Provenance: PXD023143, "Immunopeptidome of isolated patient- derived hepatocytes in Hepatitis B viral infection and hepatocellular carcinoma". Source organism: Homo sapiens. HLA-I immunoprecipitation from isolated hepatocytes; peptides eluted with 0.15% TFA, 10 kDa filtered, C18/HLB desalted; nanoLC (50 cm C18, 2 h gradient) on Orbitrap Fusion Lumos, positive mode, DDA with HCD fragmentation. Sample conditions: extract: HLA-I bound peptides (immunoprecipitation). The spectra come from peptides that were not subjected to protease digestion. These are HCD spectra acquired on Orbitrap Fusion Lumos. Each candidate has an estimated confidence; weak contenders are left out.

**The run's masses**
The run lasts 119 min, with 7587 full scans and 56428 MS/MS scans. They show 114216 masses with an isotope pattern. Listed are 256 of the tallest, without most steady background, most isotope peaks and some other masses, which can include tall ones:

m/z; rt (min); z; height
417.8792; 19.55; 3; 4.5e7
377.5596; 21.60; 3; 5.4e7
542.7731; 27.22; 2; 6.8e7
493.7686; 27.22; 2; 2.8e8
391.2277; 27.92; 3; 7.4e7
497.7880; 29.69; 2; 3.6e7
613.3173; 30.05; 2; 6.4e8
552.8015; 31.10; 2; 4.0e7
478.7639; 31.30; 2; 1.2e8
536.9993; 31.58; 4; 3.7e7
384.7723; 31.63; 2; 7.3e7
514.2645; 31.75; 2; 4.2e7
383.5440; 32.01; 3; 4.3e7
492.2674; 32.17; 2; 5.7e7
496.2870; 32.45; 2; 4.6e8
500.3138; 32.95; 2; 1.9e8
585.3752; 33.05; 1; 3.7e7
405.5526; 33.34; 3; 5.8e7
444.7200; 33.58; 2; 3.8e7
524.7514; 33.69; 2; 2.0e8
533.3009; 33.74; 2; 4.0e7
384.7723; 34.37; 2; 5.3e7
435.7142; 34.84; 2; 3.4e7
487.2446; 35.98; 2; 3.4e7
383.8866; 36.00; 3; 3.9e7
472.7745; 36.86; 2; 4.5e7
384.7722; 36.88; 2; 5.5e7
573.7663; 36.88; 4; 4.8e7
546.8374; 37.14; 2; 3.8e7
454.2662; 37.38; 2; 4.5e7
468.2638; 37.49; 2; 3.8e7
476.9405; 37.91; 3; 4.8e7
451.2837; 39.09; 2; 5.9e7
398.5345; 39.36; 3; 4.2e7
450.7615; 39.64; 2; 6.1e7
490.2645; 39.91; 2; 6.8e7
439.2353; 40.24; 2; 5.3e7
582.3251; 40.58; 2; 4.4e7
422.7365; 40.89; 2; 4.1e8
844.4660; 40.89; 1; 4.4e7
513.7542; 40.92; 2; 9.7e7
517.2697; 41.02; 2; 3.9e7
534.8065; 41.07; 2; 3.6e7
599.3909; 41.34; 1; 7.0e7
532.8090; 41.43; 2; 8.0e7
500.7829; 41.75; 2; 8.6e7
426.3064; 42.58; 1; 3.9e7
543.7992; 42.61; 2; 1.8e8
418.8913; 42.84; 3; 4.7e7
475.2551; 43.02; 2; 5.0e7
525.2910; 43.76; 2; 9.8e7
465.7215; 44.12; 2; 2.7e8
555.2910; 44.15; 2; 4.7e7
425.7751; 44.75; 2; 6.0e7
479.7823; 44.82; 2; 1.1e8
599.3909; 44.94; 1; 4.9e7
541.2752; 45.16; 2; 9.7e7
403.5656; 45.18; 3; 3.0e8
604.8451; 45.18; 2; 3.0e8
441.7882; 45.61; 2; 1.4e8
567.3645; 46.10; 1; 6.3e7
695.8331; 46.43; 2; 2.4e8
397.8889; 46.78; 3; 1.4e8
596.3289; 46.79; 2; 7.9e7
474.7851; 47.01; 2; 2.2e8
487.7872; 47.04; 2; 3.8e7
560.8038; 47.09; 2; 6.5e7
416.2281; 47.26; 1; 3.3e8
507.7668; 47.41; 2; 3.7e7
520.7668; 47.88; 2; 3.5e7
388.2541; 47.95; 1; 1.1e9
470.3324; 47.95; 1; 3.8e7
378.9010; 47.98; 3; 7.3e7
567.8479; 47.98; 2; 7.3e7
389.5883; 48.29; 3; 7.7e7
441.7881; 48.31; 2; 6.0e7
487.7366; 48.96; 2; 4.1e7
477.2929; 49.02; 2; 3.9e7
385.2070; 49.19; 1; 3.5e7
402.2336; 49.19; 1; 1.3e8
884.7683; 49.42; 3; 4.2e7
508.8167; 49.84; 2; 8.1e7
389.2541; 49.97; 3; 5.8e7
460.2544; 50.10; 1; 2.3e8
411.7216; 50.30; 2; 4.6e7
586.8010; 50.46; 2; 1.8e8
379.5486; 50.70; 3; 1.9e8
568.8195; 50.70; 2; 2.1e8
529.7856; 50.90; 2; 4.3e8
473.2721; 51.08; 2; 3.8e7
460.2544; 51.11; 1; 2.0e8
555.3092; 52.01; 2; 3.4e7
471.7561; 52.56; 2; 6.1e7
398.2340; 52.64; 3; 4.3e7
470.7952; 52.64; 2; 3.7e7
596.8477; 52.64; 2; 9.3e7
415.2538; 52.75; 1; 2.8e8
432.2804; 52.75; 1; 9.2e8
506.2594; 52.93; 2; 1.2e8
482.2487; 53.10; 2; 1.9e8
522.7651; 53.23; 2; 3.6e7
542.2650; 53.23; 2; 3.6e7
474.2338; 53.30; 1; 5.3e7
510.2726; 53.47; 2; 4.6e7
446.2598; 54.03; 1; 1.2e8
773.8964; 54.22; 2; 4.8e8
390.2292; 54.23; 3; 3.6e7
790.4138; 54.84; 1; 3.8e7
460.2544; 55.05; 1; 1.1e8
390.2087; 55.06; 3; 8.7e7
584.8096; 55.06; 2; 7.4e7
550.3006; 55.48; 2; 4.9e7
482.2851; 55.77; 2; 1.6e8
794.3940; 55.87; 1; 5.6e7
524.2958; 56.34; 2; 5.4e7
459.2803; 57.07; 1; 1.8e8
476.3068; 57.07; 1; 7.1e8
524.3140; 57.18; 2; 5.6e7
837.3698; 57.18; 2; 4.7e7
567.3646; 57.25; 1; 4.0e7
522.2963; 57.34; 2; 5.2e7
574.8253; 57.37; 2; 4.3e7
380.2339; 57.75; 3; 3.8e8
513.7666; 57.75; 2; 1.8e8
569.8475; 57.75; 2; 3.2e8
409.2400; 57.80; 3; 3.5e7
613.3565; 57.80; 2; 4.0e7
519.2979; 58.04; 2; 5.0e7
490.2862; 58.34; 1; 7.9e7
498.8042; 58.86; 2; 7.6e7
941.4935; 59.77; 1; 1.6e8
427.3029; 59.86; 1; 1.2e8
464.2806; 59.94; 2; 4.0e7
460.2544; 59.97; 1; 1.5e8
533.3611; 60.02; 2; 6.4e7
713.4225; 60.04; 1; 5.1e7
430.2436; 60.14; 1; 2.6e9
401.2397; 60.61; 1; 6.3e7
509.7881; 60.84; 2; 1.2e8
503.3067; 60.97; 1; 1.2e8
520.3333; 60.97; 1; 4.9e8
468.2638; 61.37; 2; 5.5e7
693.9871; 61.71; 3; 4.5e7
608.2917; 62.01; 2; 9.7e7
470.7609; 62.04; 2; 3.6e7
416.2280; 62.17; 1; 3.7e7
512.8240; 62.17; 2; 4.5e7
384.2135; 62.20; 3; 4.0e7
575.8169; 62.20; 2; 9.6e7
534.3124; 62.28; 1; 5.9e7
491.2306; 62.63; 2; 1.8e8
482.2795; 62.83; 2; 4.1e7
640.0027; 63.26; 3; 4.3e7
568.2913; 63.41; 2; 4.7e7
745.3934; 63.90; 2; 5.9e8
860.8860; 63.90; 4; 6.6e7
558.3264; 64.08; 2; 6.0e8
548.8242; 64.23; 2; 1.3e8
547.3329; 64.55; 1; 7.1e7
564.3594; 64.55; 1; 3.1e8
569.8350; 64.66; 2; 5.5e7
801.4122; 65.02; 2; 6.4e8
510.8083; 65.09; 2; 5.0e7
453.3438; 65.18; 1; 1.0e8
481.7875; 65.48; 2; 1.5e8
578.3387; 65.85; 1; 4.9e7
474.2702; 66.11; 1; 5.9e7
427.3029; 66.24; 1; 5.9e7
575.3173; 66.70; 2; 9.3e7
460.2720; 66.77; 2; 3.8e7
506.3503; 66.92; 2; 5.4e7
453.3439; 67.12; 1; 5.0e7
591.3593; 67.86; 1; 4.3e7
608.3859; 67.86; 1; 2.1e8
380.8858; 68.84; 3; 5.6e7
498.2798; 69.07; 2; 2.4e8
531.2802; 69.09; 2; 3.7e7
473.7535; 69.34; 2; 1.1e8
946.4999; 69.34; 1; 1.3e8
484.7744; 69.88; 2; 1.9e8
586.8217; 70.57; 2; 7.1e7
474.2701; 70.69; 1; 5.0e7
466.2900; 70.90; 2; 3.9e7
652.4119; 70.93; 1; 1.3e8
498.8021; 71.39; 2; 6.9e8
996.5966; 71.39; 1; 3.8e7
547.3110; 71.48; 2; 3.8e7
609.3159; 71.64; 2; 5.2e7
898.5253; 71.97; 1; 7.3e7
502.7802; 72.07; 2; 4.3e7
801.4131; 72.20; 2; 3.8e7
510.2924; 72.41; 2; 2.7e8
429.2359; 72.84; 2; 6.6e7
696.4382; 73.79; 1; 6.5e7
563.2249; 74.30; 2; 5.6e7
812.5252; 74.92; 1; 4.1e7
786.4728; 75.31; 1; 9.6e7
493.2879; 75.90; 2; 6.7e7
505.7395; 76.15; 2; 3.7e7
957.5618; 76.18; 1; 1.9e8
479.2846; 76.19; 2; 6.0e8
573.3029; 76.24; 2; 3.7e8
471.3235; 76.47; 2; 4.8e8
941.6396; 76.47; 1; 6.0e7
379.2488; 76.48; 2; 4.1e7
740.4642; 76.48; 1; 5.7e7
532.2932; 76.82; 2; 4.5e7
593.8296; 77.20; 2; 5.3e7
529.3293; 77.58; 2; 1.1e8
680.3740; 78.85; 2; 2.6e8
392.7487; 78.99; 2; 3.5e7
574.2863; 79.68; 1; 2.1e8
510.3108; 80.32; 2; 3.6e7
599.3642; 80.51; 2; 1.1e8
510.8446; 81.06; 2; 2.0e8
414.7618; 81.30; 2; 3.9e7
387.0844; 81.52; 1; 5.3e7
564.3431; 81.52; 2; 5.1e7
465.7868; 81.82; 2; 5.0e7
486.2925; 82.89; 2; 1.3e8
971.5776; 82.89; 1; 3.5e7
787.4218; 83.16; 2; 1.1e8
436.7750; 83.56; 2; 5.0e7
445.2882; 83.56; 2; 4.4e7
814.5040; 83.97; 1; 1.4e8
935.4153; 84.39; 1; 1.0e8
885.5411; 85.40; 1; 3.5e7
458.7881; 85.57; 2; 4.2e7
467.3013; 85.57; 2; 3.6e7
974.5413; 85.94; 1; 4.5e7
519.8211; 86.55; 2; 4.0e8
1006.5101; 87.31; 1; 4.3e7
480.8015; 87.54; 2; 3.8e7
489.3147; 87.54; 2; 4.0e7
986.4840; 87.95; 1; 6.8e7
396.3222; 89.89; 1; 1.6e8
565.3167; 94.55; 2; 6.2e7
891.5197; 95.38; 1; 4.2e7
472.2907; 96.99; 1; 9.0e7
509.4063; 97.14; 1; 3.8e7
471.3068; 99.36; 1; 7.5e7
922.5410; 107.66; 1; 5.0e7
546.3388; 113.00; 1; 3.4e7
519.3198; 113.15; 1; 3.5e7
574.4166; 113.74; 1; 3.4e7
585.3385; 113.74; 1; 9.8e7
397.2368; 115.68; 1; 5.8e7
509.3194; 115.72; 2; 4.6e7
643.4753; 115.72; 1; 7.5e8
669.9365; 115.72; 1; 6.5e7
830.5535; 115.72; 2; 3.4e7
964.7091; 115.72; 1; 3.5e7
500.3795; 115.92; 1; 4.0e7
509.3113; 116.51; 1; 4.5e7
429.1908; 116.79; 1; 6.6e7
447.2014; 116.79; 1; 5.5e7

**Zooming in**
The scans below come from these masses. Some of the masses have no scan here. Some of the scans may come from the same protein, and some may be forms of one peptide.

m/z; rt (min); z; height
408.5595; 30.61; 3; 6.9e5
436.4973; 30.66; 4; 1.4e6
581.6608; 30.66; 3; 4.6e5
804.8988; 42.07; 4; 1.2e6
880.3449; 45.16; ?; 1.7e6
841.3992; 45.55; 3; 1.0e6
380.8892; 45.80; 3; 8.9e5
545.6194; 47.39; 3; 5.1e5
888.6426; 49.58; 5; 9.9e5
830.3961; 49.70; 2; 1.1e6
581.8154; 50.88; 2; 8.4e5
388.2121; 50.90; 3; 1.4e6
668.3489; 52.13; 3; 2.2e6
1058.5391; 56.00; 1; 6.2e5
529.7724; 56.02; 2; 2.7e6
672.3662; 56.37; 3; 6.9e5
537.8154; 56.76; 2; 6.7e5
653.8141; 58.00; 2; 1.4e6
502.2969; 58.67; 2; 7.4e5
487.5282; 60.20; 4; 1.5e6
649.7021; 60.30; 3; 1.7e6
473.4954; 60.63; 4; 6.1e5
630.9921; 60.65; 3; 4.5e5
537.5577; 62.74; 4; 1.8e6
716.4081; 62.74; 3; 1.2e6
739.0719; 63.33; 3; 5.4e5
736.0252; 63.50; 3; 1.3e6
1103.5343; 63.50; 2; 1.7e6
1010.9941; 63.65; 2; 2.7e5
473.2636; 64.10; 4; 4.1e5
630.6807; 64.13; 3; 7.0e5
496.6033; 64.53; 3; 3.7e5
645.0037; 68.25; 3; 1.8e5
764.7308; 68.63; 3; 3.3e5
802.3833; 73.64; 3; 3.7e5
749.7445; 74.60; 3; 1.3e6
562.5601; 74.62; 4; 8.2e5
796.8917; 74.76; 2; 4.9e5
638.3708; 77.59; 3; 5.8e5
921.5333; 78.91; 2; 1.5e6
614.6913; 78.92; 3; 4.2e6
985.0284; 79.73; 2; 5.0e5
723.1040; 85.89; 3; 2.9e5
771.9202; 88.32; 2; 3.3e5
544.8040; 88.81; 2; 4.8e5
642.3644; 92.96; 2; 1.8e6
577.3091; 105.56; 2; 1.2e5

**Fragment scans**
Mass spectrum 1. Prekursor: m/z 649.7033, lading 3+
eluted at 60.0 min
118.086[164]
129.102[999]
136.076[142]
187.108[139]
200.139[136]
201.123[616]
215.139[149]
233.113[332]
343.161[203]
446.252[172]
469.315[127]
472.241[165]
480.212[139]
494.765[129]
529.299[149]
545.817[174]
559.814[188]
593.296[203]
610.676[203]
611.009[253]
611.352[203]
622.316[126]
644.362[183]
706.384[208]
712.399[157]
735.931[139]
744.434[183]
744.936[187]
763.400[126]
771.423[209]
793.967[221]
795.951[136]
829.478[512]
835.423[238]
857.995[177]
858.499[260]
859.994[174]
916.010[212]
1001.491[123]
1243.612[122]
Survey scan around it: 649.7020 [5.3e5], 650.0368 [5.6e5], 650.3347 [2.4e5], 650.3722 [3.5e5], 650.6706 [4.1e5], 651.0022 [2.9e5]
Top candidate: DLKDKYKNIGAKLVQDV [secure]
What each peak is: 118.086 is y1; 136.076 is imm Y; 200.139 is int(AK); 201.123 is a2; 233.113 is y2; 343.161 is y3-H2O; 446.252 is b7^2; 469.315 is int(KLVQ); 472.241 is b4; 559.814 is b9^2; 744.434 is b13^2; 744.936 is b13^2 iso1; 763.400 is b6; 793.967 is b14^2; 795.951 is y14^2; 829.478 is y8; 857.995 is b15^2; 858.499 is b15^2 iso1; 859.994 is y15^2

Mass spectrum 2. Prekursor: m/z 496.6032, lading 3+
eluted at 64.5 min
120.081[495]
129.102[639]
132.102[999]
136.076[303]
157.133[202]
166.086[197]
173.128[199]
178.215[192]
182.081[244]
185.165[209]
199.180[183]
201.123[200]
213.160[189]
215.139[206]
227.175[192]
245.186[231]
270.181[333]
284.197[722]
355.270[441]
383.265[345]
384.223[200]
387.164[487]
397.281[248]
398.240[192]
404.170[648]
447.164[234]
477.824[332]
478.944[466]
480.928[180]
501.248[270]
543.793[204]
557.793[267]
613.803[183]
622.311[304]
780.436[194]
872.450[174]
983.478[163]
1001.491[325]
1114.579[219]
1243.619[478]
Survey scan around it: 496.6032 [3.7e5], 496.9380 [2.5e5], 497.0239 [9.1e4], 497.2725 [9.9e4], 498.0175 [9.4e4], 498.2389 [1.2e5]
Top candidate: KDGKTLNDELEII [probable]
What each peak is: 132.102 is y1; 227.175 is y2-H2O; 245.186 is y2; 501.248 is b9^2; 557.793 is b10^2; 613.803 is b11-NH3^2; 622.311 is b11^2; 872.450 is b8; 983.478 is b9-H2O; 1001.491 is b9; 1114.579 is b10; 1243.619 is b11

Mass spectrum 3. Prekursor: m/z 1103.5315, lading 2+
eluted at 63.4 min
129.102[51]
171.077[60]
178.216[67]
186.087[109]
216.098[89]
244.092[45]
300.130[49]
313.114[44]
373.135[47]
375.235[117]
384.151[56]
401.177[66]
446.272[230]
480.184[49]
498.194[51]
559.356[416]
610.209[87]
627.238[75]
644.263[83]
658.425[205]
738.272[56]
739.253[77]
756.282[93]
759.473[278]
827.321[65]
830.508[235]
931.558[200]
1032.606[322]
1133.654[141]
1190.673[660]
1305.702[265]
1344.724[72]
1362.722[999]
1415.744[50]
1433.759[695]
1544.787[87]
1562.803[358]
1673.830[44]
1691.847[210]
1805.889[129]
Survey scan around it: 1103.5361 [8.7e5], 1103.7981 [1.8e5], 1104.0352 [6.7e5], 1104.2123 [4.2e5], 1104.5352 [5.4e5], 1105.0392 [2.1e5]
Top candidate: ANNTNEEAGDGTTTATVLARSI [secure]
What each peak is: 186.087 is b2; 216.098 is int(NT); 244.092 is int(NE); 300.130 is b3; 373.135 is int(NEE); 375.235 is y3; 384.151 is b4-NH3; 401.177 is b4; 446.272 is y4; 498.194 is b5-NH3; 559.356 is y5; 627.238 is b6-NH3; 644.263 is b6; 658.425 is y6; 756.282 is b7-NH3; 759.473 is y7; 827.321 is b8-NH3; 830.508 is y8; 931.558 is y9; 1032.606 is y10; 1133.654 is y11; 1190.673 is y12; 1305.702 is y13; 1344.724 is y14-H2O; 1362.722 is y14; 1415.744 is y15-H2O; 1433.759 is y15; 1544.787 is y16-H2O; 1562.803 is y16; 1673.830 is y17-H2O; 1691.847 is y17; 1805.889 is y18

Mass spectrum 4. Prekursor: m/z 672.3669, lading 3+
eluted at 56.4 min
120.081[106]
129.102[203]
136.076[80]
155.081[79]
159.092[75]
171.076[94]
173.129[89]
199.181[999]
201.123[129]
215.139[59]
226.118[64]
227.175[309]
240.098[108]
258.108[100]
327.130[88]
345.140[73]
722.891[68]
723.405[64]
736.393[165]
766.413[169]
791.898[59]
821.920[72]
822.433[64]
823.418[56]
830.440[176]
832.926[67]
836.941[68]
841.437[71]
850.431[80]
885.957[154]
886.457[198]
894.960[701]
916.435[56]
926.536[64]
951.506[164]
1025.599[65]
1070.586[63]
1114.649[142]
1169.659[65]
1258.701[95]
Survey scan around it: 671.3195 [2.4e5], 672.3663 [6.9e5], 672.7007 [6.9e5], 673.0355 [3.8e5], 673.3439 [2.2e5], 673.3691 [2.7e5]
Top candidate: IIEQSWGSPKVTKDGVTVA [probable]
What each peak is: 159.092 is imm W; 173.129 is int(VT-CO); 199.181 is a2; 201.123 is int(VT); 227.175 is b2; 240.098 is int(EQ-H2O); 258.108 is int(EQ); 327.130 is int(EQS-H2O); 345.140 is int(EQS); 722.891 is y14^2; 766.413 is y15^2; 821.920 is y16-NH3^2; 830.440 is y16^2; 885.957 is y17-H2O^2; 886.457 is y17-H2O^2 iso1; 894.960 is y17^2; 951.506 is y18^2; 1114.649 is y11; 1258.701 is y13

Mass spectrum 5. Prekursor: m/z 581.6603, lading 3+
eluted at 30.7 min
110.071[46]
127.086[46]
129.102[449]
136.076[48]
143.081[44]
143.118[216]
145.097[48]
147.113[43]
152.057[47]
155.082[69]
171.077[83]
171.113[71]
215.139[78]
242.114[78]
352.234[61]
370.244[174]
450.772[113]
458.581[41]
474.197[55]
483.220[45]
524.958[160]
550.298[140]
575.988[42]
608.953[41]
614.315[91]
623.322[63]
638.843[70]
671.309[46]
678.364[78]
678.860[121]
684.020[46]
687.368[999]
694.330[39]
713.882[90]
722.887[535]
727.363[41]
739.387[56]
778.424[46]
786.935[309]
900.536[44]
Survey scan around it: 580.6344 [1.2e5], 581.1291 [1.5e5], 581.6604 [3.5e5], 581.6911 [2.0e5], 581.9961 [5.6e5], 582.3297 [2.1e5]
Top candidate: AVKAPGFGDNRKNQLK [probable]
What each peak is: 127.086 is int(PG-CO); 129.102 is y1-H2O; 143.118 is a2; 147.113 is y1; 155.082 is int(PG); 171.113 is b2; 352.234 is b4-H2O; 370.244 is b4; 450.772 is y7^2; 474.197 is int(PGFGD); 524.958 is y14^3; 575.988 is parent-NH3^3; 638.843 is y11^2; 678.364 is b13^2; 678.860 is y12-NH3^2; 687.368 is y12^2; 713.882 is y13-H2O^2; 722.887 is y13^2; 778.424 is y14-NH3^2; 786.935 is y14^2; 900.536 is y7

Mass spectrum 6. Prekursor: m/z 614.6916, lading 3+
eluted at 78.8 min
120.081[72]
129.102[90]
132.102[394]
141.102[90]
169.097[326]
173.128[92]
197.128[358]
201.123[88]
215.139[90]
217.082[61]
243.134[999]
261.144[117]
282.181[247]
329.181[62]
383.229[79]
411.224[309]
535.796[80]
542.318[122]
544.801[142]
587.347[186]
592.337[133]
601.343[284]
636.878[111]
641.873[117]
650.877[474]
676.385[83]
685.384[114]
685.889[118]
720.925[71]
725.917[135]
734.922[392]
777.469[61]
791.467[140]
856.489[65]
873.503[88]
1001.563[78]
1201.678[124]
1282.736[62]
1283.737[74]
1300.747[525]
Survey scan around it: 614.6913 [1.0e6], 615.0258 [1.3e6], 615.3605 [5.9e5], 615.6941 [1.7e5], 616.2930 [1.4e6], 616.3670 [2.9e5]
Top candidate: SEKKISSIQSIVPALEI [secure]
What each peak is: 132.102 is y1; 141.102 is int(PA-CO); 169.097 is int(PA); 173.128 is int(IS-CO); 197.128 is int(VP); 201.123 is int(IS); 217.082 is b2; 243.134 is y2-H2O; 261.144 is y2; 282.181 is int(PAL); 329.181 is int(SIQ); 411.224 is int(PALE); 535.796 is b10-H2O^2; 542.318 is y5; 544.801 is b10^2; 592.337 is b11-H2O^2; 601.343 is b11^2; 641.873 is b12-H2O^2; 650.877 is b12^2; 725.917 is b14-H2O^2; 734.922 is b14^2; 791.467 is b15^2; 873.503 is b8; 1001.563 is b9; 1201.678 is b11; 1282.736 is b12-H2O; 1283.737 is b12-H2O iso1; 1300.747 is b12

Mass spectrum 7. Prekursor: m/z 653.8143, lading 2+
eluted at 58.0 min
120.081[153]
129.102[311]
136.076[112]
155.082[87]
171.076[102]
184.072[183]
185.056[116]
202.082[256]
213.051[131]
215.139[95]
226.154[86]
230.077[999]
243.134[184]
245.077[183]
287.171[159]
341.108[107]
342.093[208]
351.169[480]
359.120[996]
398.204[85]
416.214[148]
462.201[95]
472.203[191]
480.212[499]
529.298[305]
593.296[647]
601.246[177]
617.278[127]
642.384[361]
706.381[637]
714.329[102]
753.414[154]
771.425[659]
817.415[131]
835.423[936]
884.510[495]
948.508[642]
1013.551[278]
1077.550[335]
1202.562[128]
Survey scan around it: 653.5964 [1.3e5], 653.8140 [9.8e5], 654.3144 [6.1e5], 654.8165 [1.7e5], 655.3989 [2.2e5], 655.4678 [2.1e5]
Top candidate: NDELEIIEGM[Oxidation]K [secure]
What each peak is: 129.102 is y1-H2O; 202.082 is a2; 213.051 is b2-NH3; 215.139 is int(EL-CO); 230.077 is b2; 243.134 is int(EL); 245.077 is int(DE); 287.171 is y3-CH4SO; 341.108 is b3-H2O; 342.093 is b3-NH3; 351.169 is y3; 359.120 is b3; 416.214 is y4-CH4SO; 462.201 is y4-H2O; 472.203 is b4; 480.212 is y4; 529.298 is y5-CH4SO; 593.296 is y5; 601.246 is b5; 642.384 is y6-CH4SO; 706.381 is y6; 714.329 is b6; 771.425 is y7-CH4SO; 817.415 is y7-H2O; 835.423 is y7; 884.510 is y8-CH4SO; 948.508 is y8; 1013.551 is y9-CH4SO; 1077.550 is y9

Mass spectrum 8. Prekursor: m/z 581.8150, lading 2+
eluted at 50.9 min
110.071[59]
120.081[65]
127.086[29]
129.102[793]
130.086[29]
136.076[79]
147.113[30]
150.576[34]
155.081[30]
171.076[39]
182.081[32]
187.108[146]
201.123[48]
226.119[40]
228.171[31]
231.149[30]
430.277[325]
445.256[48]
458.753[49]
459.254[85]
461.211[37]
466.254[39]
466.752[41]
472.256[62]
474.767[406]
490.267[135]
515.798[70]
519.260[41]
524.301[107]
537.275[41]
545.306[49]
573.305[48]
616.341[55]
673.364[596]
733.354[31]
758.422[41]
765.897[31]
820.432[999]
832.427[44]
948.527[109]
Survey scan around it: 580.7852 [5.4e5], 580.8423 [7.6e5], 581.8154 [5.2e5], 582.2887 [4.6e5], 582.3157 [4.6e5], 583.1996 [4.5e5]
Top candidate: DVKFGADARAL [secure]
What each peak is: 120.081 is imm F; 187.108 is a2; 228.171 is int(VK); 430.277 is y4; 466.254 is y9-NH3^2; 466.752 is y9-NH3^2 iso1; 472.256 is b4-H2O; 474.767 is y9^2; 490.267 is b4; 524.301 is y10^2; 545.306 is y5; 573.305 is parent-NH3^2; 616.341 is y6; 673.364 is y7; 733.354 is b7; 820.432 is y8; 948.527 is y9

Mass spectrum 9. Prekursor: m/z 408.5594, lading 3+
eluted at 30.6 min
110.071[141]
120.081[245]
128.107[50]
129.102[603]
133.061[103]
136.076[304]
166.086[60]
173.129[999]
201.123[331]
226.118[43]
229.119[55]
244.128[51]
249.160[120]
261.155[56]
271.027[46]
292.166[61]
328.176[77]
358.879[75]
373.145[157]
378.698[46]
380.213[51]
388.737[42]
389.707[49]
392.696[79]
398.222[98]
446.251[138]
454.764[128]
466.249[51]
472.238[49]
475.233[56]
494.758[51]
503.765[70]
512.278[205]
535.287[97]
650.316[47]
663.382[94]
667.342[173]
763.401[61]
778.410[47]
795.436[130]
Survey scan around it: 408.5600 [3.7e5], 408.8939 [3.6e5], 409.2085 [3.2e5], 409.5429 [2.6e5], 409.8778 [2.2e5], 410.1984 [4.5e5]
Top candidate: SIDLKDKYKN [secure]
What each peak is: 133.061 is y1; 136.076 is imm Y; 173.129 is a2; 201.123 is b2; 229.119 is int(ID); 244.128 is y2-NH3; 261.155 is y2; 292.166 is int(KY); 389.707 is y6-NH3^2; 398.222 is y6^2; 446.251 is y7-NH3^2; 454.764 is y7^2; 472.238 is int(DLKD); 503.765 is y8-NH3^2; 512.278 is y8^2; 535.287 is y4-NH3; 650.316 is y5-NH3; 667.342 is y5; 778.410 is y6-NH3; 795.436 is y6

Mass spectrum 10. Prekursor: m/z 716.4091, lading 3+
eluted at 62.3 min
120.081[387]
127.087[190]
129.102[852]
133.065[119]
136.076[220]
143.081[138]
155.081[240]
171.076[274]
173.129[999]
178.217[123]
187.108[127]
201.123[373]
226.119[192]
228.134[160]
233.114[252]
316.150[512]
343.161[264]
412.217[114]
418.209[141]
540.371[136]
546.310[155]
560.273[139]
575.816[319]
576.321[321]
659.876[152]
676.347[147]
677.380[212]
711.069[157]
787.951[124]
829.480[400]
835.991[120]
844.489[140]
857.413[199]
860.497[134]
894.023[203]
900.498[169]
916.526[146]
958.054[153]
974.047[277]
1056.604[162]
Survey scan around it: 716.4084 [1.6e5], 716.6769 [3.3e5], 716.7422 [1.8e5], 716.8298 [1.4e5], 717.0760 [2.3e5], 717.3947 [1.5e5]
Against scan 1, the neutral mass is about 200.12 Da heavier. Recurring here: that scan's y2 and y8. Moved by the same mass, divided by the ion's charge: scan 1's b7^2 to 546.310 (b9^2 here), b9^2 to 659.876 (b11^2 here), b13^2 to 844.489 (b15^2 here), b14^2 to 894.023 (b16^2 here), b15^2 to 958.054 (b17^2 here).
Top candidate: SIDLKDKYKNIGAKLVQDV [probable]
What each peak is: 136.076 is imm Y; 173.129 is a2; 201.123 is b2; 228.134 is int(NI); 233.114 is y2; 316.150 is b3; 343.161 is y3-H2O; 546.310 is b9^2; 659.876 is b11^2; 787.951 is b14^2; 829.480 is y8; 844.489 is b15^2; 894.023 is b16^2; 916.526 is y16^2; 958.054 is b17^2; 974.047 is y17^2; 1056.604 is y10

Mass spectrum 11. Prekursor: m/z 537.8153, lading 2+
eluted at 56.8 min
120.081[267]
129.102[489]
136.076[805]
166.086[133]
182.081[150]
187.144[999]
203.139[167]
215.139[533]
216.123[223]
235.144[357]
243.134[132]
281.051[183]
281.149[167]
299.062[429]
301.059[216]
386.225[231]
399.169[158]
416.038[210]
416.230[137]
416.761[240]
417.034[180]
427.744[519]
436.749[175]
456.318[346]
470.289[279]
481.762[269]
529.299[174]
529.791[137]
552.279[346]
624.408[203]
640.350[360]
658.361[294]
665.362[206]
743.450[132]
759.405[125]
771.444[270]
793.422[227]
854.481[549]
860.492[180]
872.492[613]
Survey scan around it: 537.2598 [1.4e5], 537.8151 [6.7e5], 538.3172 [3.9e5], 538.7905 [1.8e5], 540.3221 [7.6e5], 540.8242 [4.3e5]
Top candidate: TLKIPAM[Oxidation]TIA [secure]
What each peak is: 187.144 is a2; 203.139 is y2; 215.139 is b2; 386.225 is b7^2; 427.744 is b8-H2O^2; 436.749 is b8^2; 456.318 is b4; 529.299 is parent-NH3^2; 624.408 is b6; 743.450 is a7; 771.444 is b7; 854.481 is b8-H2O; 860.492 is y8; 872.492 is b8

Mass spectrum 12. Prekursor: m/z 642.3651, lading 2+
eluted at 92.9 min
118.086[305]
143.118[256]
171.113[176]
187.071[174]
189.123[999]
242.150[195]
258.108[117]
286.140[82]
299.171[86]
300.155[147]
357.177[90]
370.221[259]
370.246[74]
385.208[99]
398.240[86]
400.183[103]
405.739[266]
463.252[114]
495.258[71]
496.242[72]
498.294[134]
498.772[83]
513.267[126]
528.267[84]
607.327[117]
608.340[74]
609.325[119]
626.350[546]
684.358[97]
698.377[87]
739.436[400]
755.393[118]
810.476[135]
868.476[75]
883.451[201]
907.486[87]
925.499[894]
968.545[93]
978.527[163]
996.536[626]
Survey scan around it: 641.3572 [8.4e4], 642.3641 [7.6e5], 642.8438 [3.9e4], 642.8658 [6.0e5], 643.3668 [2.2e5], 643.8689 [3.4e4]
Top candidate: LQGVDLLADAVAV [secure]
What each peak is: 118.086 is y1; 171.113 is y2-H2O; 187.071 is int(AD); 189.123 is y2; 242.150 is b2; 258.108 is int(ADA); 286.140 is int(DAV); 299.171 is b3; 300.155 is int(LAD); 357.177 is int(ADAV); 370.246 is a4; 385.208 is int(GVDL); 398.240 is b4; 400.183 is int(QGVD); 495.258 is b5-H2O; 496.242 is b5-NH3; 513.267 is b5; 608.340 is b6-H2O; 609.325 is b6-NH3; 626.350 is b6; 739.436 is b7; 810.476 is b8; 868.476 is y9-H2O; 907.486 is b9-H2O; 925.499 is b9; 968.545 is a10; 978.527 is b10-H2O; 996.536 is b10

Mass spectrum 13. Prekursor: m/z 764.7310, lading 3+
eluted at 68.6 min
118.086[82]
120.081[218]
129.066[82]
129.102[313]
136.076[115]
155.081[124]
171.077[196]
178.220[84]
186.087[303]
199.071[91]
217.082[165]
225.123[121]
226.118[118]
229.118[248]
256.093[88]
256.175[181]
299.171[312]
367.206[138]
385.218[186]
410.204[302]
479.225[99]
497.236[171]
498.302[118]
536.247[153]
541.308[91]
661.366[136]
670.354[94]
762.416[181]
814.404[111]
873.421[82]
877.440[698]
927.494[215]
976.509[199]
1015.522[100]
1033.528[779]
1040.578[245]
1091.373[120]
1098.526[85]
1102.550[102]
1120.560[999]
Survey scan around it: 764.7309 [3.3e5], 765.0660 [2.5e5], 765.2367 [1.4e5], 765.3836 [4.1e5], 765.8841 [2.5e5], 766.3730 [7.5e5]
Top candidate: AKNAGVEGSLIVEKIM[Oxidation]QSSSEV [probable]
What each peak is: 118.086 is y1; 229.118 is y2-H2O; 367.206 is b4-H2O; 385.218 is b4; 541.308 is b6; 670.354 is b7; 814.404 is b9; 927.494 is b10; 1040.578 is b11; 1102.550 is y21-NH3^2

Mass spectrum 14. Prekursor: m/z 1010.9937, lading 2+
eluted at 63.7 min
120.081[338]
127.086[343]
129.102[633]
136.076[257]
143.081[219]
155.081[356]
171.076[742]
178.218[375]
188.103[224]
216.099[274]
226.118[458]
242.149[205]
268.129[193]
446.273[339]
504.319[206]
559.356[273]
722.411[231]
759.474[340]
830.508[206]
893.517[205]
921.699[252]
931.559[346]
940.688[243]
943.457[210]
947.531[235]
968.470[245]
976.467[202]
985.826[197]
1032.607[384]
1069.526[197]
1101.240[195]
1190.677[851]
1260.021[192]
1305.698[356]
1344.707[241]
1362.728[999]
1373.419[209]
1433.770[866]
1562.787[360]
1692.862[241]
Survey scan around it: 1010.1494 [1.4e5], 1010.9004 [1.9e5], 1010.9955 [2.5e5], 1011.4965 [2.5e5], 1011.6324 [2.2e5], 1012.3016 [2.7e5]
Compared with scan 3, the neutral mass is about 185.08 Da lighter. The peaks in common include scan 3's y8, y9, y10, y12, y13, y14, y15 and y16. Moved by the same mass: that scan's b4 to 216.099 (b2 here).
Top candidate: NTNEEAGDGTTTATVLARSI [secure]
What each peak is: 188.103 is a2; 216.099 is b2; 446.273 is y4; 559.356 is y5; 759.474 is y7; 830.508 is y8; 931.559 is y9; 1032.607 is y10; 1190.677 is y12; 1305.698 is y13; 1344.707 is y14-H2O; 1362.728 is y14; 1433.770 is y15; 1562.787 is y16

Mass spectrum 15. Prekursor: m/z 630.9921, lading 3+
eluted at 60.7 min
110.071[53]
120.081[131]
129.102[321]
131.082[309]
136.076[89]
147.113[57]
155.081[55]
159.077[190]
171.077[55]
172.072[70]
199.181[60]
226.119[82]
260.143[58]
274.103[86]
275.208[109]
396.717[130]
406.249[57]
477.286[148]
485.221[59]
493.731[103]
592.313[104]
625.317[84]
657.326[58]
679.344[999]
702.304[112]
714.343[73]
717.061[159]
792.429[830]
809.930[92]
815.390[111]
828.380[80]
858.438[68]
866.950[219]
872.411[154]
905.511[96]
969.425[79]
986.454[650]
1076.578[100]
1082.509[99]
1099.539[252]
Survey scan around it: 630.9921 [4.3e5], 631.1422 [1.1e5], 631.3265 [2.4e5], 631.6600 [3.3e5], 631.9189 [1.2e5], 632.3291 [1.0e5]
Top candidate: SANGDKEIGNIISDAMKK [secure]
What each peak is: 129.102 is y1-H2O; 131.082 is a2; 147.113 is y1; 159.077 is b2; 172.072 is int(NG); 260.143 is int(MK); 274.103 is int(SDA); 275.208 is y2; 396.717 is y7^2; 406.249 is y3; 477.286 is y4; 485.221 is b10-NH3^2; 493.731 is b10^2; 592.313 is y5; 625.317 is parent-NH3^3; 679.344 is y6; 702.304 is b7; 792.429 is y7; 809.930 is y15^2; 815.390 is b8; 858.438 is y16-NH3^2; 866.950 is y16^2; 872.411 is b9; 905.511 is y8; 969.425 is b10-NH3; 986.454 is b10; 1076.578 is y10; 1082.509 is b11-NH3; 1099.539 is b11

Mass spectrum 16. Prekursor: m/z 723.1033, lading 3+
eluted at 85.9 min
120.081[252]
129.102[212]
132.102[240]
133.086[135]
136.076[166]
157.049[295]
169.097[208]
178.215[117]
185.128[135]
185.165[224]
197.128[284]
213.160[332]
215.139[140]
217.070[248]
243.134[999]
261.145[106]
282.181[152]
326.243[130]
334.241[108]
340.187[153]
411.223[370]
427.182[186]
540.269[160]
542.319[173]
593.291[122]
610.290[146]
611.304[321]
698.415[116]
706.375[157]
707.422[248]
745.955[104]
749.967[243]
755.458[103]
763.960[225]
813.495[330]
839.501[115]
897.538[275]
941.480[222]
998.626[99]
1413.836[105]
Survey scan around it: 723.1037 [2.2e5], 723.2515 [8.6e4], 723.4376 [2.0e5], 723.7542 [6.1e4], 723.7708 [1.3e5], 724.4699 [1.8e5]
Compared with scan 6, this peptide measures about 325.24 Da heavier. Recurring here: that scan's y1 and y2. Shifted by that mass, divided by the ion's charge: scan 6's b2 to 542.319 (b5 here), b10^2 to 707.422 (b13^2 here), b11^2 to 763.960 (b14^2 here), b12^2 to 813.495 (b15^2 here), b14^2 to 897.538 (b17^2 here).
Top candidate: VLLSEKKISSIQSIVPALEI [secure]
What each peak is: 132.102 is y1; 169.097 is int(PA); 185.128 is int(AL); 185.165 is a2; 197.128 is int(VP); 213.160 is b2; 243.134 is y2-H2O; 261.145 is y2; 282.181 is int(PAL); 326.243 is b3; 411.223 is int(PALE); 542.319 is b5; 698.415 is b13-H2O^2; 707.422 is b13^2; 763.960 is b14^2; 813.495 is b15^2; 897.538 is b17^2; 998.626 is b9; 1413.836 is b13

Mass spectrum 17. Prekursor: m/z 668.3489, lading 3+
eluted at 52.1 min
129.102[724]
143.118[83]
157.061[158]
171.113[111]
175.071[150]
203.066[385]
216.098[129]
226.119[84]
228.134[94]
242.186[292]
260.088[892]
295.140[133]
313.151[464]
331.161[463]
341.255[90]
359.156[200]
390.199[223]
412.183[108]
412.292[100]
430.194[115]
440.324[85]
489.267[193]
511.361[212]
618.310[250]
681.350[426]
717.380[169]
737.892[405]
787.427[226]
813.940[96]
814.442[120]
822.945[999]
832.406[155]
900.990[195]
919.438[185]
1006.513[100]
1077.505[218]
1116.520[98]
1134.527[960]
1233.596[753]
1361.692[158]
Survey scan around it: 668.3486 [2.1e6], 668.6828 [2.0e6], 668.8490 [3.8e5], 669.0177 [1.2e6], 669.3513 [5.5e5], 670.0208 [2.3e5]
Top candidate: SDGVAVLKVGGTSDVEVNEK [secure]
What each peak is: 129.102 is y1-H2O; 143.118 is int(VA-CO); 171.113 is int(VA); 175.071 is a2; 203.066 is b2; 216.098 is int(GGT); 228.134 is int(GVA); 242.186 is int(LK); 260.088 is b3; 331.161 is a4; 341.255 is int(VLK); 359.156 is b4; 390.199 is y3; 412.183 is b5-H2O; 412.292 is int(AVLK); 430.194 is b5; 440.324 is int(VLKV); 489.267 is y4; 618.310 is y5; 681.350 is y13^2; 717.380 is y6; 737.892 is y14^2; 787.427 is y15^2; 813.940 is y16-H2O^2; 814.442 is y16-H2O^2 iso1; 822.945 is y16^2; 832.406 is y7; 900.990 is y18^2; 919.438 is y8; 1077.505 is y10; 1116.520 is y11-H2O; 1134.527 is y11; 1233.596 is y12; 1361.692 is y13

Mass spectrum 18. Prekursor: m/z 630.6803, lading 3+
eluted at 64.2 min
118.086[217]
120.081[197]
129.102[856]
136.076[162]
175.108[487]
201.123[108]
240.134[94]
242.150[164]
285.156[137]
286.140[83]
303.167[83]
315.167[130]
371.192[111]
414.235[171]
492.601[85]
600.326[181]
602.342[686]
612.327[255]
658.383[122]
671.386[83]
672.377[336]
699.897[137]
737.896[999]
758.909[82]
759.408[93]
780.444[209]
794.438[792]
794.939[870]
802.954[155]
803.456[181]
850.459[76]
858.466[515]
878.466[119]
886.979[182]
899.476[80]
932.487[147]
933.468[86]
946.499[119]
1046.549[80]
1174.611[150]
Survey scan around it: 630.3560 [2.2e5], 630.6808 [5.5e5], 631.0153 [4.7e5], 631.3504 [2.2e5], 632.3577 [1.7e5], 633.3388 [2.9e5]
Top candidate: AKDVKFGADARALMLQGV [probable]
What each peak is: 118.086 is y1; 120.081 is imm F; 175.108 is y2; 242.150 is int(LQ); 285.156 is y3-H2O; 286.140 is y3-NH3; 303.167 is y3; 315.167 is b3; 414.235 is b4; 671.386 is b6-H2O; 672.377 is b13^2; 737.896 is b14^2; 794.438 is b15^2; 794.939 is b15^2 iso1; 858.466 is b16^2; 878.466 is b17-NH3^2; 886.979 is b17^2; 932.487 is b9

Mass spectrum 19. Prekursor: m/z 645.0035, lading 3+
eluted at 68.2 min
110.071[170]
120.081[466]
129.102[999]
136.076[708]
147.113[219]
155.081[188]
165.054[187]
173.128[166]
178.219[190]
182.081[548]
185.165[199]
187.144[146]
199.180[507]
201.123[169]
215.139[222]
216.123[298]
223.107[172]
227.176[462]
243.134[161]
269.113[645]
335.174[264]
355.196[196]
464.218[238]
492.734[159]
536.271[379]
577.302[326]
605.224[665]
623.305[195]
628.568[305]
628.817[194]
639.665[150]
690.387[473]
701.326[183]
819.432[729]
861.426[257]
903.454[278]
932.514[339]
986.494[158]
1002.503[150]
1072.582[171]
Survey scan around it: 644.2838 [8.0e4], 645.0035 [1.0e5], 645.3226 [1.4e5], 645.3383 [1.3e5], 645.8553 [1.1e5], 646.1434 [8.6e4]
Top candidate: KDGKTLNDELEIIEGMK [probable]
What each peak is: 129.102 is y1-H2O; 147.113 is y1; 335.174 is y3; 464.218 is y4; 492.734 is b9-NH3^2; 577.302 is y5; 690.387 is y6; 819.432 is y7; 932.514 is y8

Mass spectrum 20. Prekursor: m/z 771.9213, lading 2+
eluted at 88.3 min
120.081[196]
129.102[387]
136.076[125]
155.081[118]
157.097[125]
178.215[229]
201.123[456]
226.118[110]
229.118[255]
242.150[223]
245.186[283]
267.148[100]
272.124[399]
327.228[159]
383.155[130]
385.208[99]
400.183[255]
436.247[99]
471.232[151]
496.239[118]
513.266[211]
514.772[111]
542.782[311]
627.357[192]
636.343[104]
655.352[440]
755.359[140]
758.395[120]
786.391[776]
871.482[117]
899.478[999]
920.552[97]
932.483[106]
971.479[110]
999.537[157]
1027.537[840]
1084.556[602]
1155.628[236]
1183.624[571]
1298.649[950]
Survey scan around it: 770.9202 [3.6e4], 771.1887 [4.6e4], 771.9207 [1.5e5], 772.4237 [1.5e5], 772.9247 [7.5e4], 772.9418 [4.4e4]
Top candidate: GADARALMLQGVDLL [secure]
What each peak is: 129.102 is int(GV-CO); 157.097 is int(GV); 201.123 is int(DL-CO); 229.118 is int(DL); 242.150 is int(LQ); 245.186 is y2; 272.124 is int(GVD); 385.208 is int(GVDL); 400.183 is int(QGVD); 471.232 is b5; 542.782 is b11^2; 627.357 is a7; 655.352 is b7; 758.395 is a8; 786.391 is b8; 871.482 is a9; 899.478 is b9; 999.537 is a10; 1027.537 is b10; 1084.556 is b11; 1155.628 is a12; 1183.624 is b12; 1298.649 is b13

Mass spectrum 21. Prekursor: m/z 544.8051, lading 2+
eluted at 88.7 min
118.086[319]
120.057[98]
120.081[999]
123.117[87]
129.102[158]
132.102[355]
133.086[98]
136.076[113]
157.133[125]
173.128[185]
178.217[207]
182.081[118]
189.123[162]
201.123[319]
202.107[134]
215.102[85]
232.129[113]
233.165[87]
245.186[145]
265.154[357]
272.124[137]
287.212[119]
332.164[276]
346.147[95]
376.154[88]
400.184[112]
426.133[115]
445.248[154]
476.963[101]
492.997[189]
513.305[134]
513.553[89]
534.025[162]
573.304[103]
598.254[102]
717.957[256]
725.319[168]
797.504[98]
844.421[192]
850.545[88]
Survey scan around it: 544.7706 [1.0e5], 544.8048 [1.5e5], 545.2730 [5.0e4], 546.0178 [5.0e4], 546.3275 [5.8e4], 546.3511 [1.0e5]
Relative to scan 20, this peptide measures about 454.23 Da lighter. Shared peaks include scan 20's y2. Shifted by that mass: scan 20's b8 to 332.164 (b3 here), b9 to 445.248 (b4 here), b10 to 573.304 (b5 here), b13 to 844.421 (b8 here).
Top candidate: ALM[Oxidation]LQGVDLL [secure]
What each peak is: 132.102 is y1; 157.133 is a2; 245.186 is y2; 332.164 is b3; 445.248 is b4; 573.304 is b5; 844.421 is b8

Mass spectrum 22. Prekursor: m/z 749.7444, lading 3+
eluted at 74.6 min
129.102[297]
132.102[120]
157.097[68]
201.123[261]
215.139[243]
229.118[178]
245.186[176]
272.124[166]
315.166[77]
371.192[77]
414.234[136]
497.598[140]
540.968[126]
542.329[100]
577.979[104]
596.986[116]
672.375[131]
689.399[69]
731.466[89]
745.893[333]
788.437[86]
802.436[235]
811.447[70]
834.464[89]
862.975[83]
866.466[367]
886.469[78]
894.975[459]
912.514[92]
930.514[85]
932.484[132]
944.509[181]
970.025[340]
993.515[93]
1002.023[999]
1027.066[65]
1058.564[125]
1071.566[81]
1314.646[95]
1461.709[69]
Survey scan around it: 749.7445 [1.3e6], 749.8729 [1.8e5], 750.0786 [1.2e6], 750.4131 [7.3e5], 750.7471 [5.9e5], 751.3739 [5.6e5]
Compared with scan 18, this peptide measures about 357.19 Da heavier. The peaks in common include that scan's b3, b4, b9 and b13^2.
Top candidate: AKDVKFGADARALM[Oxidation]LQGVDLL [secure]
What each peak is: 129.102 is int(GV-CO); 132.102 is y1; 157.097 is int(GV); 201.123 is int(DL-CO); 229.118 is int(DL); 245.186 is y2; 272.124 is int(GVD); 315.166 is b3; 414.234 is b4; 542.329 is b5; 672.375 is b13^2; 689.399 is b6; 745.893 is b14^2; 802.436 is b15^2; 866.466 is b16^2; 886.469 is y8-H2O; 894.975 is b17^2; 932.484 is b9; 944.509 is b18^2; 993.515 is b19-NH3^2; 1002.023 is b19^2; 1058.564 is b20^2; 1071.566 is y10-NH3

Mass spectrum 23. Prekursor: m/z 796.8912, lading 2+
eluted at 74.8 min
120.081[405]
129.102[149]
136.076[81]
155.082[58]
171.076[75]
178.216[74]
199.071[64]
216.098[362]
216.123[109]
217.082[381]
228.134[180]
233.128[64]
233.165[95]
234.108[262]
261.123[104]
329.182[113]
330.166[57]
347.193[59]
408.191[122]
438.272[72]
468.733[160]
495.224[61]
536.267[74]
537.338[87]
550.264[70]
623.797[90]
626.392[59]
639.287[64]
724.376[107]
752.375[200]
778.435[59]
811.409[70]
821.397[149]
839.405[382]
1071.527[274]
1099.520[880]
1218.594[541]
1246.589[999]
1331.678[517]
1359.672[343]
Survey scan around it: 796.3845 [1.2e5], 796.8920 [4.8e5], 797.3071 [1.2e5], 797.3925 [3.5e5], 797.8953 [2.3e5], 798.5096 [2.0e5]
Top candidate: FDRGYISPYFINT [secure]
What each peak is: 120.081 is imm F; 136.076 is imm Y; 216.098 is y2-H2O; 217.082 is y2-NH3; 228.134 is int(IN); 233.128 is int(PY-CO); 234.108 is y2; 261.123 is int(PY); 329.182 is y3-H2O; 330.166 is y3-NH3; 347.193 is y3; 408.191 is int(PYF); 468.733 is b8^2; 495.224 is int(SPYF); 550.264 is b9^2; 623.797 is b10^2; 639.287 is b5; 724.376 is a6; 752.375 is b6; 811.409 is a7; 821.397 is b7-H2O; 839.405 is b7; 1071.527 is a9; 1099.520 is b9; 1218.594 is a10; 1246.589 is b10; 1331.678 is a11; 1359.672 is b11

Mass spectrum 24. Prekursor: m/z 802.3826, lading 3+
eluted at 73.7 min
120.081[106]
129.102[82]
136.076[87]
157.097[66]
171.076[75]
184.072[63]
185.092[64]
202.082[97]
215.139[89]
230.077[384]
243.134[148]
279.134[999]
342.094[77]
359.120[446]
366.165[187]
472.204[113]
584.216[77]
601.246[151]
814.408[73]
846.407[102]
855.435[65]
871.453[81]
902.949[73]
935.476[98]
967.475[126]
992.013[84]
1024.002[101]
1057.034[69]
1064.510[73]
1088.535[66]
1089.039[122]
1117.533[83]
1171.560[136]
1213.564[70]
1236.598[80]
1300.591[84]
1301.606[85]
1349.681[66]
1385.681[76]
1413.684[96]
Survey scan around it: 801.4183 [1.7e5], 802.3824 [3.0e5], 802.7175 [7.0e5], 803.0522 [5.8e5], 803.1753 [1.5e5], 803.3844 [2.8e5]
Against scan 7, this peptide measures about 1098.51 Da heavier. Recurring here: that scan's b2, b3, b4 and b5.
Top candidate: NDELEIIEGM[Oxidation]KFDRGYISPY [probable]
What each peak is: 120.081 is imm F; 136.076 is imm Y; 157.097 is int(SP-CO); 185.092 is int(SP); 202.082 is a2; 215.139 is int(EL-CO); 230.077 is b2; 243.134 is int(EL); 279.134 is y2; 342.094 is b3-NH3; 359.120 is b3; 366.165 is y3; 472.204 is b4; 584.216 is b5-NH3; 601.246 is b5; 814.408 is y14-CH4SO^2; 846.407 is y14^2; 855.435 is y7; 902.949 is y15^2; 935.476 is y16-CH4SO^2; 967.475 is y16^2; 1088.535 is y18^2; 1089.039 is y18^2 iso1; 1117.533 is y9; 1385.681 is y12-CH4SO

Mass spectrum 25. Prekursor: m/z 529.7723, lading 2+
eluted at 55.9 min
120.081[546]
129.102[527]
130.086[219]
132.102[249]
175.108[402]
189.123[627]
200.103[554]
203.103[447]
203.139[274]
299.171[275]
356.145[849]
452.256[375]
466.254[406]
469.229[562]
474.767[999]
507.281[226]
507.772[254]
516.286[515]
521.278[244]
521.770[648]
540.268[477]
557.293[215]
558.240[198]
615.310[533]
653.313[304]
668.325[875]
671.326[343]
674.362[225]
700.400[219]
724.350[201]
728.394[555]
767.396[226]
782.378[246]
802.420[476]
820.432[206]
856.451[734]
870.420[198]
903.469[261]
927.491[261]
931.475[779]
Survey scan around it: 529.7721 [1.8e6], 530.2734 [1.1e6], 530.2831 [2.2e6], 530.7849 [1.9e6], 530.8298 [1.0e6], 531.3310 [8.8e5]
Top candidate: TTPEEIAQVA [probable]
What each peak is: 175.108 is a2; 189.123 is y2; 203.103 is b2; 299.171 is y3-H2O; 356.145 is int(PEE); 469.229 is int(PEEI); 540.268 is int(PEEIA); 558.240 is b5; 653.313 is b6-H2O; 668.325 is int(PEEIAQ); 671.326 is b6; 724.350 is b7-H2O; 870.420 is b8

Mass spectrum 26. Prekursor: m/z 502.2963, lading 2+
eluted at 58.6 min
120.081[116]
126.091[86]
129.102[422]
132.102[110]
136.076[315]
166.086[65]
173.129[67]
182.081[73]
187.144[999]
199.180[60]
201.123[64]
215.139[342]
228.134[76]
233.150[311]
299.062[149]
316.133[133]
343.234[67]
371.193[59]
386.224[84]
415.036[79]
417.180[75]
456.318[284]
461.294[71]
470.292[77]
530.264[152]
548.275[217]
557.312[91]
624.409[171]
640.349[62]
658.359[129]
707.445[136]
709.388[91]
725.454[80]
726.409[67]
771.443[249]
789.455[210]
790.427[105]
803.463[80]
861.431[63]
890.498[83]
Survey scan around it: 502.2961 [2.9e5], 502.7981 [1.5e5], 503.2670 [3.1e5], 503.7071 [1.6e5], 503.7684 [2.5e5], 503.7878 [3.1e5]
Relative to scan 11, the neutral mass is about 71.04 Da lighter. Shared peaks include scan 11's b2, b4, b6, b7 and b7^2. Shifted by that mass: that scan's y2 to 132.102 (y1 here), y8 to 789.455 (y7 here).
Top candidate: TLKIPAM[Oxidation]TI [secure]
What each peak is: 132.102 is y1; 187.144 is a2; 215.139 is b2; 233.150 is y2; 316.133 is int(PAM[Oxidation]); 343.234 is b3; 386.224 is b7^2; 417.180 is int(PAM[Oxidation]T); 456.318 is b4; 530.264 is y5-H2O; 548.275 is y5; 624.409 is b6; 707.445 is b7-CH4SO; 725.454 is y7-CH4SO; 771.443 is b7; 789.455 is y7

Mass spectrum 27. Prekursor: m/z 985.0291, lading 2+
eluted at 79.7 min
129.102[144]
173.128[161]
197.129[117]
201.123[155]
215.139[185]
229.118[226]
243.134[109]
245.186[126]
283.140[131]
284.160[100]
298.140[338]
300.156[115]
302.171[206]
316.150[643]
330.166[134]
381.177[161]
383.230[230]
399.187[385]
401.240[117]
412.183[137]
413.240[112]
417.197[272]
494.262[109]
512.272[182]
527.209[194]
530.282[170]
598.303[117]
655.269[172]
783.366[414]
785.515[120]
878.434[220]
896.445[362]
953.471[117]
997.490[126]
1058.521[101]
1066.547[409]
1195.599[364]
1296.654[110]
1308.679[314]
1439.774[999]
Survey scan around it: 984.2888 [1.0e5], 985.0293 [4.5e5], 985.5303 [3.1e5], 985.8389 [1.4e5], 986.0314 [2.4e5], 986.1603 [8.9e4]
Top candidate: LDSLTPANEDQKIGIEII [probable]
What each peak is: 201.123 is a2; 229.118 is b2; 245.186 is y2; 283.140 is int(PAN); 284.160 is int(SLT-H2O); 298.140 is b3-H2O; 300.156 is int(GIE); 302.171 is int(SLT); 316.150 is b3; 383.230 is int(LTPA); 412.183 is int(PANE); 413.240 is int(IGIE); 417.197 is int(DSLT); 512.272 is b5-H2O; 527.209 is int(PANED); 530.282 is b5; 655.269 is int(PANEDQ); 785.515 is y7; 1439.774 is y13

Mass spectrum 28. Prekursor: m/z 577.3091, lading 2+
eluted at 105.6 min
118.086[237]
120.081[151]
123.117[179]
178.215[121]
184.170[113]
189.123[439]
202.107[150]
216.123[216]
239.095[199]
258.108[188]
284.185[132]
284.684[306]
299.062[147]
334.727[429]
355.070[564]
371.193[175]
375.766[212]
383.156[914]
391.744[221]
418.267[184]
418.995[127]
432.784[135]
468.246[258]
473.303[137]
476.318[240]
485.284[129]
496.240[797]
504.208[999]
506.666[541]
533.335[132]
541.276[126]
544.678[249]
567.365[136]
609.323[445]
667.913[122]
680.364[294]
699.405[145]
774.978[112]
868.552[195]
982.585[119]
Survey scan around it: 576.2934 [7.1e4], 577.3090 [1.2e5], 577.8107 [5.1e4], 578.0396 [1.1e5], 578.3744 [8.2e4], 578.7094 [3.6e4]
Against scan 12, the neutral mass is about 130.11 Da lighter. Shared peaks include that scan's y1 and y2. Shifted by that mass: scan 12's b5 to 383.156 (b4 here), b6 to 496.240 (b5 here), b7 to 609.323 (b6 here), b8 to 680.364 (b7 here).
Top candidate: [Gln->pyro-Glu]-QGVDLLADAVAV [secure]
What each peak is: 118.086 is y1; 189.123 is y2; 258.108 is int(ADA); 371.193 is int(LADA); 383.156 is b4; 468.246 is a5; 496.240 is b5; 609.323 is b6; 680.364 is b7

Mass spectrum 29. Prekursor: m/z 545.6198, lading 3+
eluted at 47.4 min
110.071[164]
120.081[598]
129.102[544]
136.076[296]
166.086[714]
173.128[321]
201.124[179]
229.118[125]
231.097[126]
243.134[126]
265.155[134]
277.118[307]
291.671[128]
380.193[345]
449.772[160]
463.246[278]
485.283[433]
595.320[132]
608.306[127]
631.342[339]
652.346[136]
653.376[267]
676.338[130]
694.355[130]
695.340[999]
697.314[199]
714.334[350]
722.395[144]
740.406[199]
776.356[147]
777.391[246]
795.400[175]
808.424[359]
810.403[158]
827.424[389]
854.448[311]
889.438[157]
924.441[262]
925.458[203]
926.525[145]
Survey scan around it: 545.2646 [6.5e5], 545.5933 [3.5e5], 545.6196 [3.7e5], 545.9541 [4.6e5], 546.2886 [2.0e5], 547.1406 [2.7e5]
Top candidate: GDKEIGNIISDAM[Oxidation]KK [probable]
What each peak is: 129.102 is y1-H2O; 608.306 is y5; 631.342 is y6-CH4SO; 695.340 is y6; 697.314 is b7-NH3; 714.334 is b7; 808.424 is y7; 810.403 is b8-NH3; 827.424 is b8

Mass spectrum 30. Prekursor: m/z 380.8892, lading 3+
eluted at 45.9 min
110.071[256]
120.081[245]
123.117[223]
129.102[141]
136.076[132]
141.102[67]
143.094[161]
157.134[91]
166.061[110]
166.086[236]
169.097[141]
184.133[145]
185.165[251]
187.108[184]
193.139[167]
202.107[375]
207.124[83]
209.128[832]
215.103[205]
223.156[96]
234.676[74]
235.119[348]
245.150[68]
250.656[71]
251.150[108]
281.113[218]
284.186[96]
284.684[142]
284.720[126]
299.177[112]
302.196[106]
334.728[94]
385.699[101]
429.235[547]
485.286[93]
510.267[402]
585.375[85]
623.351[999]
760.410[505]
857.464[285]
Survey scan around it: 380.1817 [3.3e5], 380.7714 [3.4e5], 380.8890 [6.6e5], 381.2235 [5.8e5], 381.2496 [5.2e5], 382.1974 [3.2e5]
Top candidate: VLAPHLTRAY [probable]
What each peak is: 110.071 is imm H; 136.076 is imm Y; 185.165 is a2; 250.656 is b5-H2O^2; 429.235 is y7^2; 510.267 is y4; 623.351 is y5; 760.410 is y6; 857.464 is y7

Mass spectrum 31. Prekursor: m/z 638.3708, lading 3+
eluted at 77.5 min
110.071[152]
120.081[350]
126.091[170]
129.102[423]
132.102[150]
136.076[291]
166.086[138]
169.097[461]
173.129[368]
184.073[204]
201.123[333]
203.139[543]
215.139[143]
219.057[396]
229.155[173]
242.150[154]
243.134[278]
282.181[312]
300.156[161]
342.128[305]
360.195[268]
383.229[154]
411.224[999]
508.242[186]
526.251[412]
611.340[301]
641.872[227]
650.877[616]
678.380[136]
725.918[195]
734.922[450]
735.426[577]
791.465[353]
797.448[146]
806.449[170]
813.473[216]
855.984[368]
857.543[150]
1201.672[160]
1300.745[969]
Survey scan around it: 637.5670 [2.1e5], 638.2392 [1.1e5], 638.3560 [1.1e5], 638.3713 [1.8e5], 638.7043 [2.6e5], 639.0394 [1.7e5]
Compared with scan 6, the neutral mass is about 71.04 Da heavier. Shared peaks include scan 6's b11, b12, b12^2, b14^2 and b15^2. Shifted by that mass: that scan's y1 to 203.139 (y2 here).
Top candidate: SEKKISSIQSIVPALEIA [probable]
What each peak is: 203.139 is y2; 282.181 is int(PAL); 411.224 is int(PALE); 641.872 is b12-H2O^2; 650.877 is b12^2; 725.918 is b14-H2O^2; 734.922 is b14^2; 735.426 is b14^2 iso1; 791.465 is b15^2; 855.984 is b16^2; 1201.672 is b11; 1300.745 is b12

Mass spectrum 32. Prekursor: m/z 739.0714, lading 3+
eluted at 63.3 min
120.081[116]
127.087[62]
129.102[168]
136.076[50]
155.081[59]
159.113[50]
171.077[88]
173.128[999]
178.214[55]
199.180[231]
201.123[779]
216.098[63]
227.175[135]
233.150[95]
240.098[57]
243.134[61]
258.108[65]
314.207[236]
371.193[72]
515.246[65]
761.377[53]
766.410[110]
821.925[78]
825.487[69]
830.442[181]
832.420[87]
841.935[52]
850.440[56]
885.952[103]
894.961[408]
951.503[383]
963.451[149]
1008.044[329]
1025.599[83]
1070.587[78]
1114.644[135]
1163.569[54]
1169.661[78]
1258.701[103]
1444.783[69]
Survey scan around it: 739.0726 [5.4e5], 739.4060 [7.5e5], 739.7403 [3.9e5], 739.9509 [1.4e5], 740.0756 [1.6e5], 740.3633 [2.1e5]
Relative to scan 4, the neutral mass is about 200.11 Da heavier. The peaks in common include scan 4's y11, y13, y15^2, y16^2, y17^2 and y18^2.
Top candidate: TVIIEQSWGSPKVTKDGVTVA [probable]
What each peak is: 173.128 is a2; 199.180 is int(II-CO); 201.123 is b2; 216.098 is int(QS); 227.175 is int(II); 240.098 is int(EQ-H2O); 243.134 is int(IE); 258.108 is int(EQ); 314.207 is b3; 371.193 is int(IEQ); 766.410 is y15^2; 821.925 is y16-NH3^2; 830.442 is y16^2; 885.952 is y17-H2O^2; 894.961 is y17^2; 951.503 is y18^2; 1008.044 is y19^2; 1114.644 is y11; 1258.701 is y13; 1444.783 is y14
Probable co-eluting peptide: SVESIMATEDRQL (2+), giving 761.377 is y6; 832.420 is y7; 963.451 is y8; 1163.569 is y10

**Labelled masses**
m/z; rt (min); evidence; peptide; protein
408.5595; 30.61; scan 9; SIDLKDKYKN; HSPD1
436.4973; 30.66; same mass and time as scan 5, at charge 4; AVKAPGFGDNRKNQLK; HSPD1
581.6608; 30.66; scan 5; AVKAPGFGDNRKNQLK; HSPD1
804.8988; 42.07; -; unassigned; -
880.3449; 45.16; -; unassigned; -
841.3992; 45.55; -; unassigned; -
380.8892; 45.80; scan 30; VLAPHLTRAY; HSPD1
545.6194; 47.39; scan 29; GDKEIGNIISDAM[Oxidation]KK; HSPD1
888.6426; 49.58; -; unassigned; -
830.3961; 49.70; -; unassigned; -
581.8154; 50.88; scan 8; DVKFGADARAL; HSPD1
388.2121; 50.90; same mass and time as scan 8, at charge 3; DVKFGADARAL; HSPD1
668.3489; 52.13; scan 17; SDGVAVLKVGGTSDVEVNEK; HSPD1
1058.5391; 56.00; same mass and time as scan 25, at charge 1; TTPEEIAQVA; HSPD1
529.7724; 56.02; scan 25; TTPEEIAQVA; HSPD1
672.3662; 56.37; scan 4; IIEQSWGSPKVTKDGVTVA; HSPD1
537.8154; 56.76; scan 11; TLKIPAM[Oxidation]TIA; HSPD1
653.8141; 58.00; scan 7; NDELEIIEGM[Oxidation]K; HSPD1
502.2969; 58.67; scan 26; TLKIPAM[Oxidation]TI; HSPD1
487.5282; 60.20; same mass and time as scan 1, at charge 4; DLKDKYKNIGAKLVQDV; HSPD1
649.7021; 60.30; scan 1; DLKDKYKNIGAKLVQDV; HSPD1
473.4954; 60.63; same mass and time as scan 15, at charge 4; SANGDKEIGNIISDAMKK; HSPD1
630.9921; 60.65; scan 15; SANGDKEIGNIISDAMKK; HSPD1
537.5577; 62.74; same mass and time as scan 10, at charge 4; SIDLKDKYKNIGAKLVQDV; HSPD1
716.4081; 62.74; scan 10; SIDLKDKYKNIGAKLVQDV; HSPD1
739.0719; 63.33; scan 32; TVIIEQSWGSPKVTKDGVTVA; HSPD1
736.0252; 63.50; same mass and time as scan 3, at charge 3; ANNTNEEAGDGTTTATVLARSI; HSPD1
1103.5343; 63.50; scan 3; ANNTNEEAGDGTTTATVLARSI; HSPD1
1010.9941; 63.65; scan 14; NTNEEAGDGTTTATVLARSI; HSPD1
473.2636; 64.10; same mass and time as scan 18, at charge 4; AKDVKFGADARALMLQGV; HSPD1
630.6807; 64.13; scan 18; AKDVKFGADARALMLQGV; HSPD1
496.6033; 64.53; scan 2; KDGKTLNDELEII; HSPD1
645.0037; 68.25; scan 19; KDGKTLNDELEIIEGMK; HSPD1
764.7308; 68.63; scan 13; AKNAGVEGSLIVEKIM[Oxidation]QSSSEV; HSPD1
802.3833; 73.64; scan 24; NDELEIIEGM[Oxidation]KFDRGYISPY; HSPD1
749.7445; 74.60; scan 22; AKDVKFGADARALM[Oxidation]LQGVDLL; HSPD1
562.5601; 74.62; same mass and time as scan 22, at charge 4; AKDVKFGADARALM[Oxidation]LQGVDLL; HSPD1
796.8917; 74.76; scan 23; FDRGYISPYFINT; HSPD1
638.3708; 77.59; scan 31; SEKKISSIQSIVPALEIA; HSPD1
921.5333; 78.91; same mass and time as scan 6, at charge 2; SEKKISSIQSIVPALEI; HSPD1
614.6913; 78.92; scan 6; SEKKISSIQSIVPALEI; HSPD1
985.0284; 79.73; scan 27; LDSLTPANEDQKIGIEII; HSPD1
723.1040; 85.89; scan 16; VLLSEKKISSIQSIVPALEI; HSPD1
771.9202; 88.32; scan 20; GADARALMLQGVDLL; HSPD1
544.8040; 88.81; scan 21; ALM[Oxidation]LQGVDLL; HSPD1
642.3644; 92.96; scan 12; LQGVDLLADAVAV; HSPD1
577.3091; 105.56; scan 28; [Gln->pyro-Glu]-QGVDLLADAVAV; HSPD1

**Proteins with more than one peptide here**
- Scans 1, 2, 3, 4, 5, 6, 7, 8, 9, 10, 11, 12, 13, 14, 15, 16, 17, 18, 19, 20, 21, 22, 23, 24, 25, 26, 27, 28, 29, 30, 31 and 32: 32 peptides of 60 kDa heat shock protein, mitochondrial (HSPD1, P10809). These scans cover residues 17-53, 61-81, 83-123, 163-172, 175-192, 202-231, 244-264, 299-314, 398-417, 451-468 and 471-501 of its 573 residues.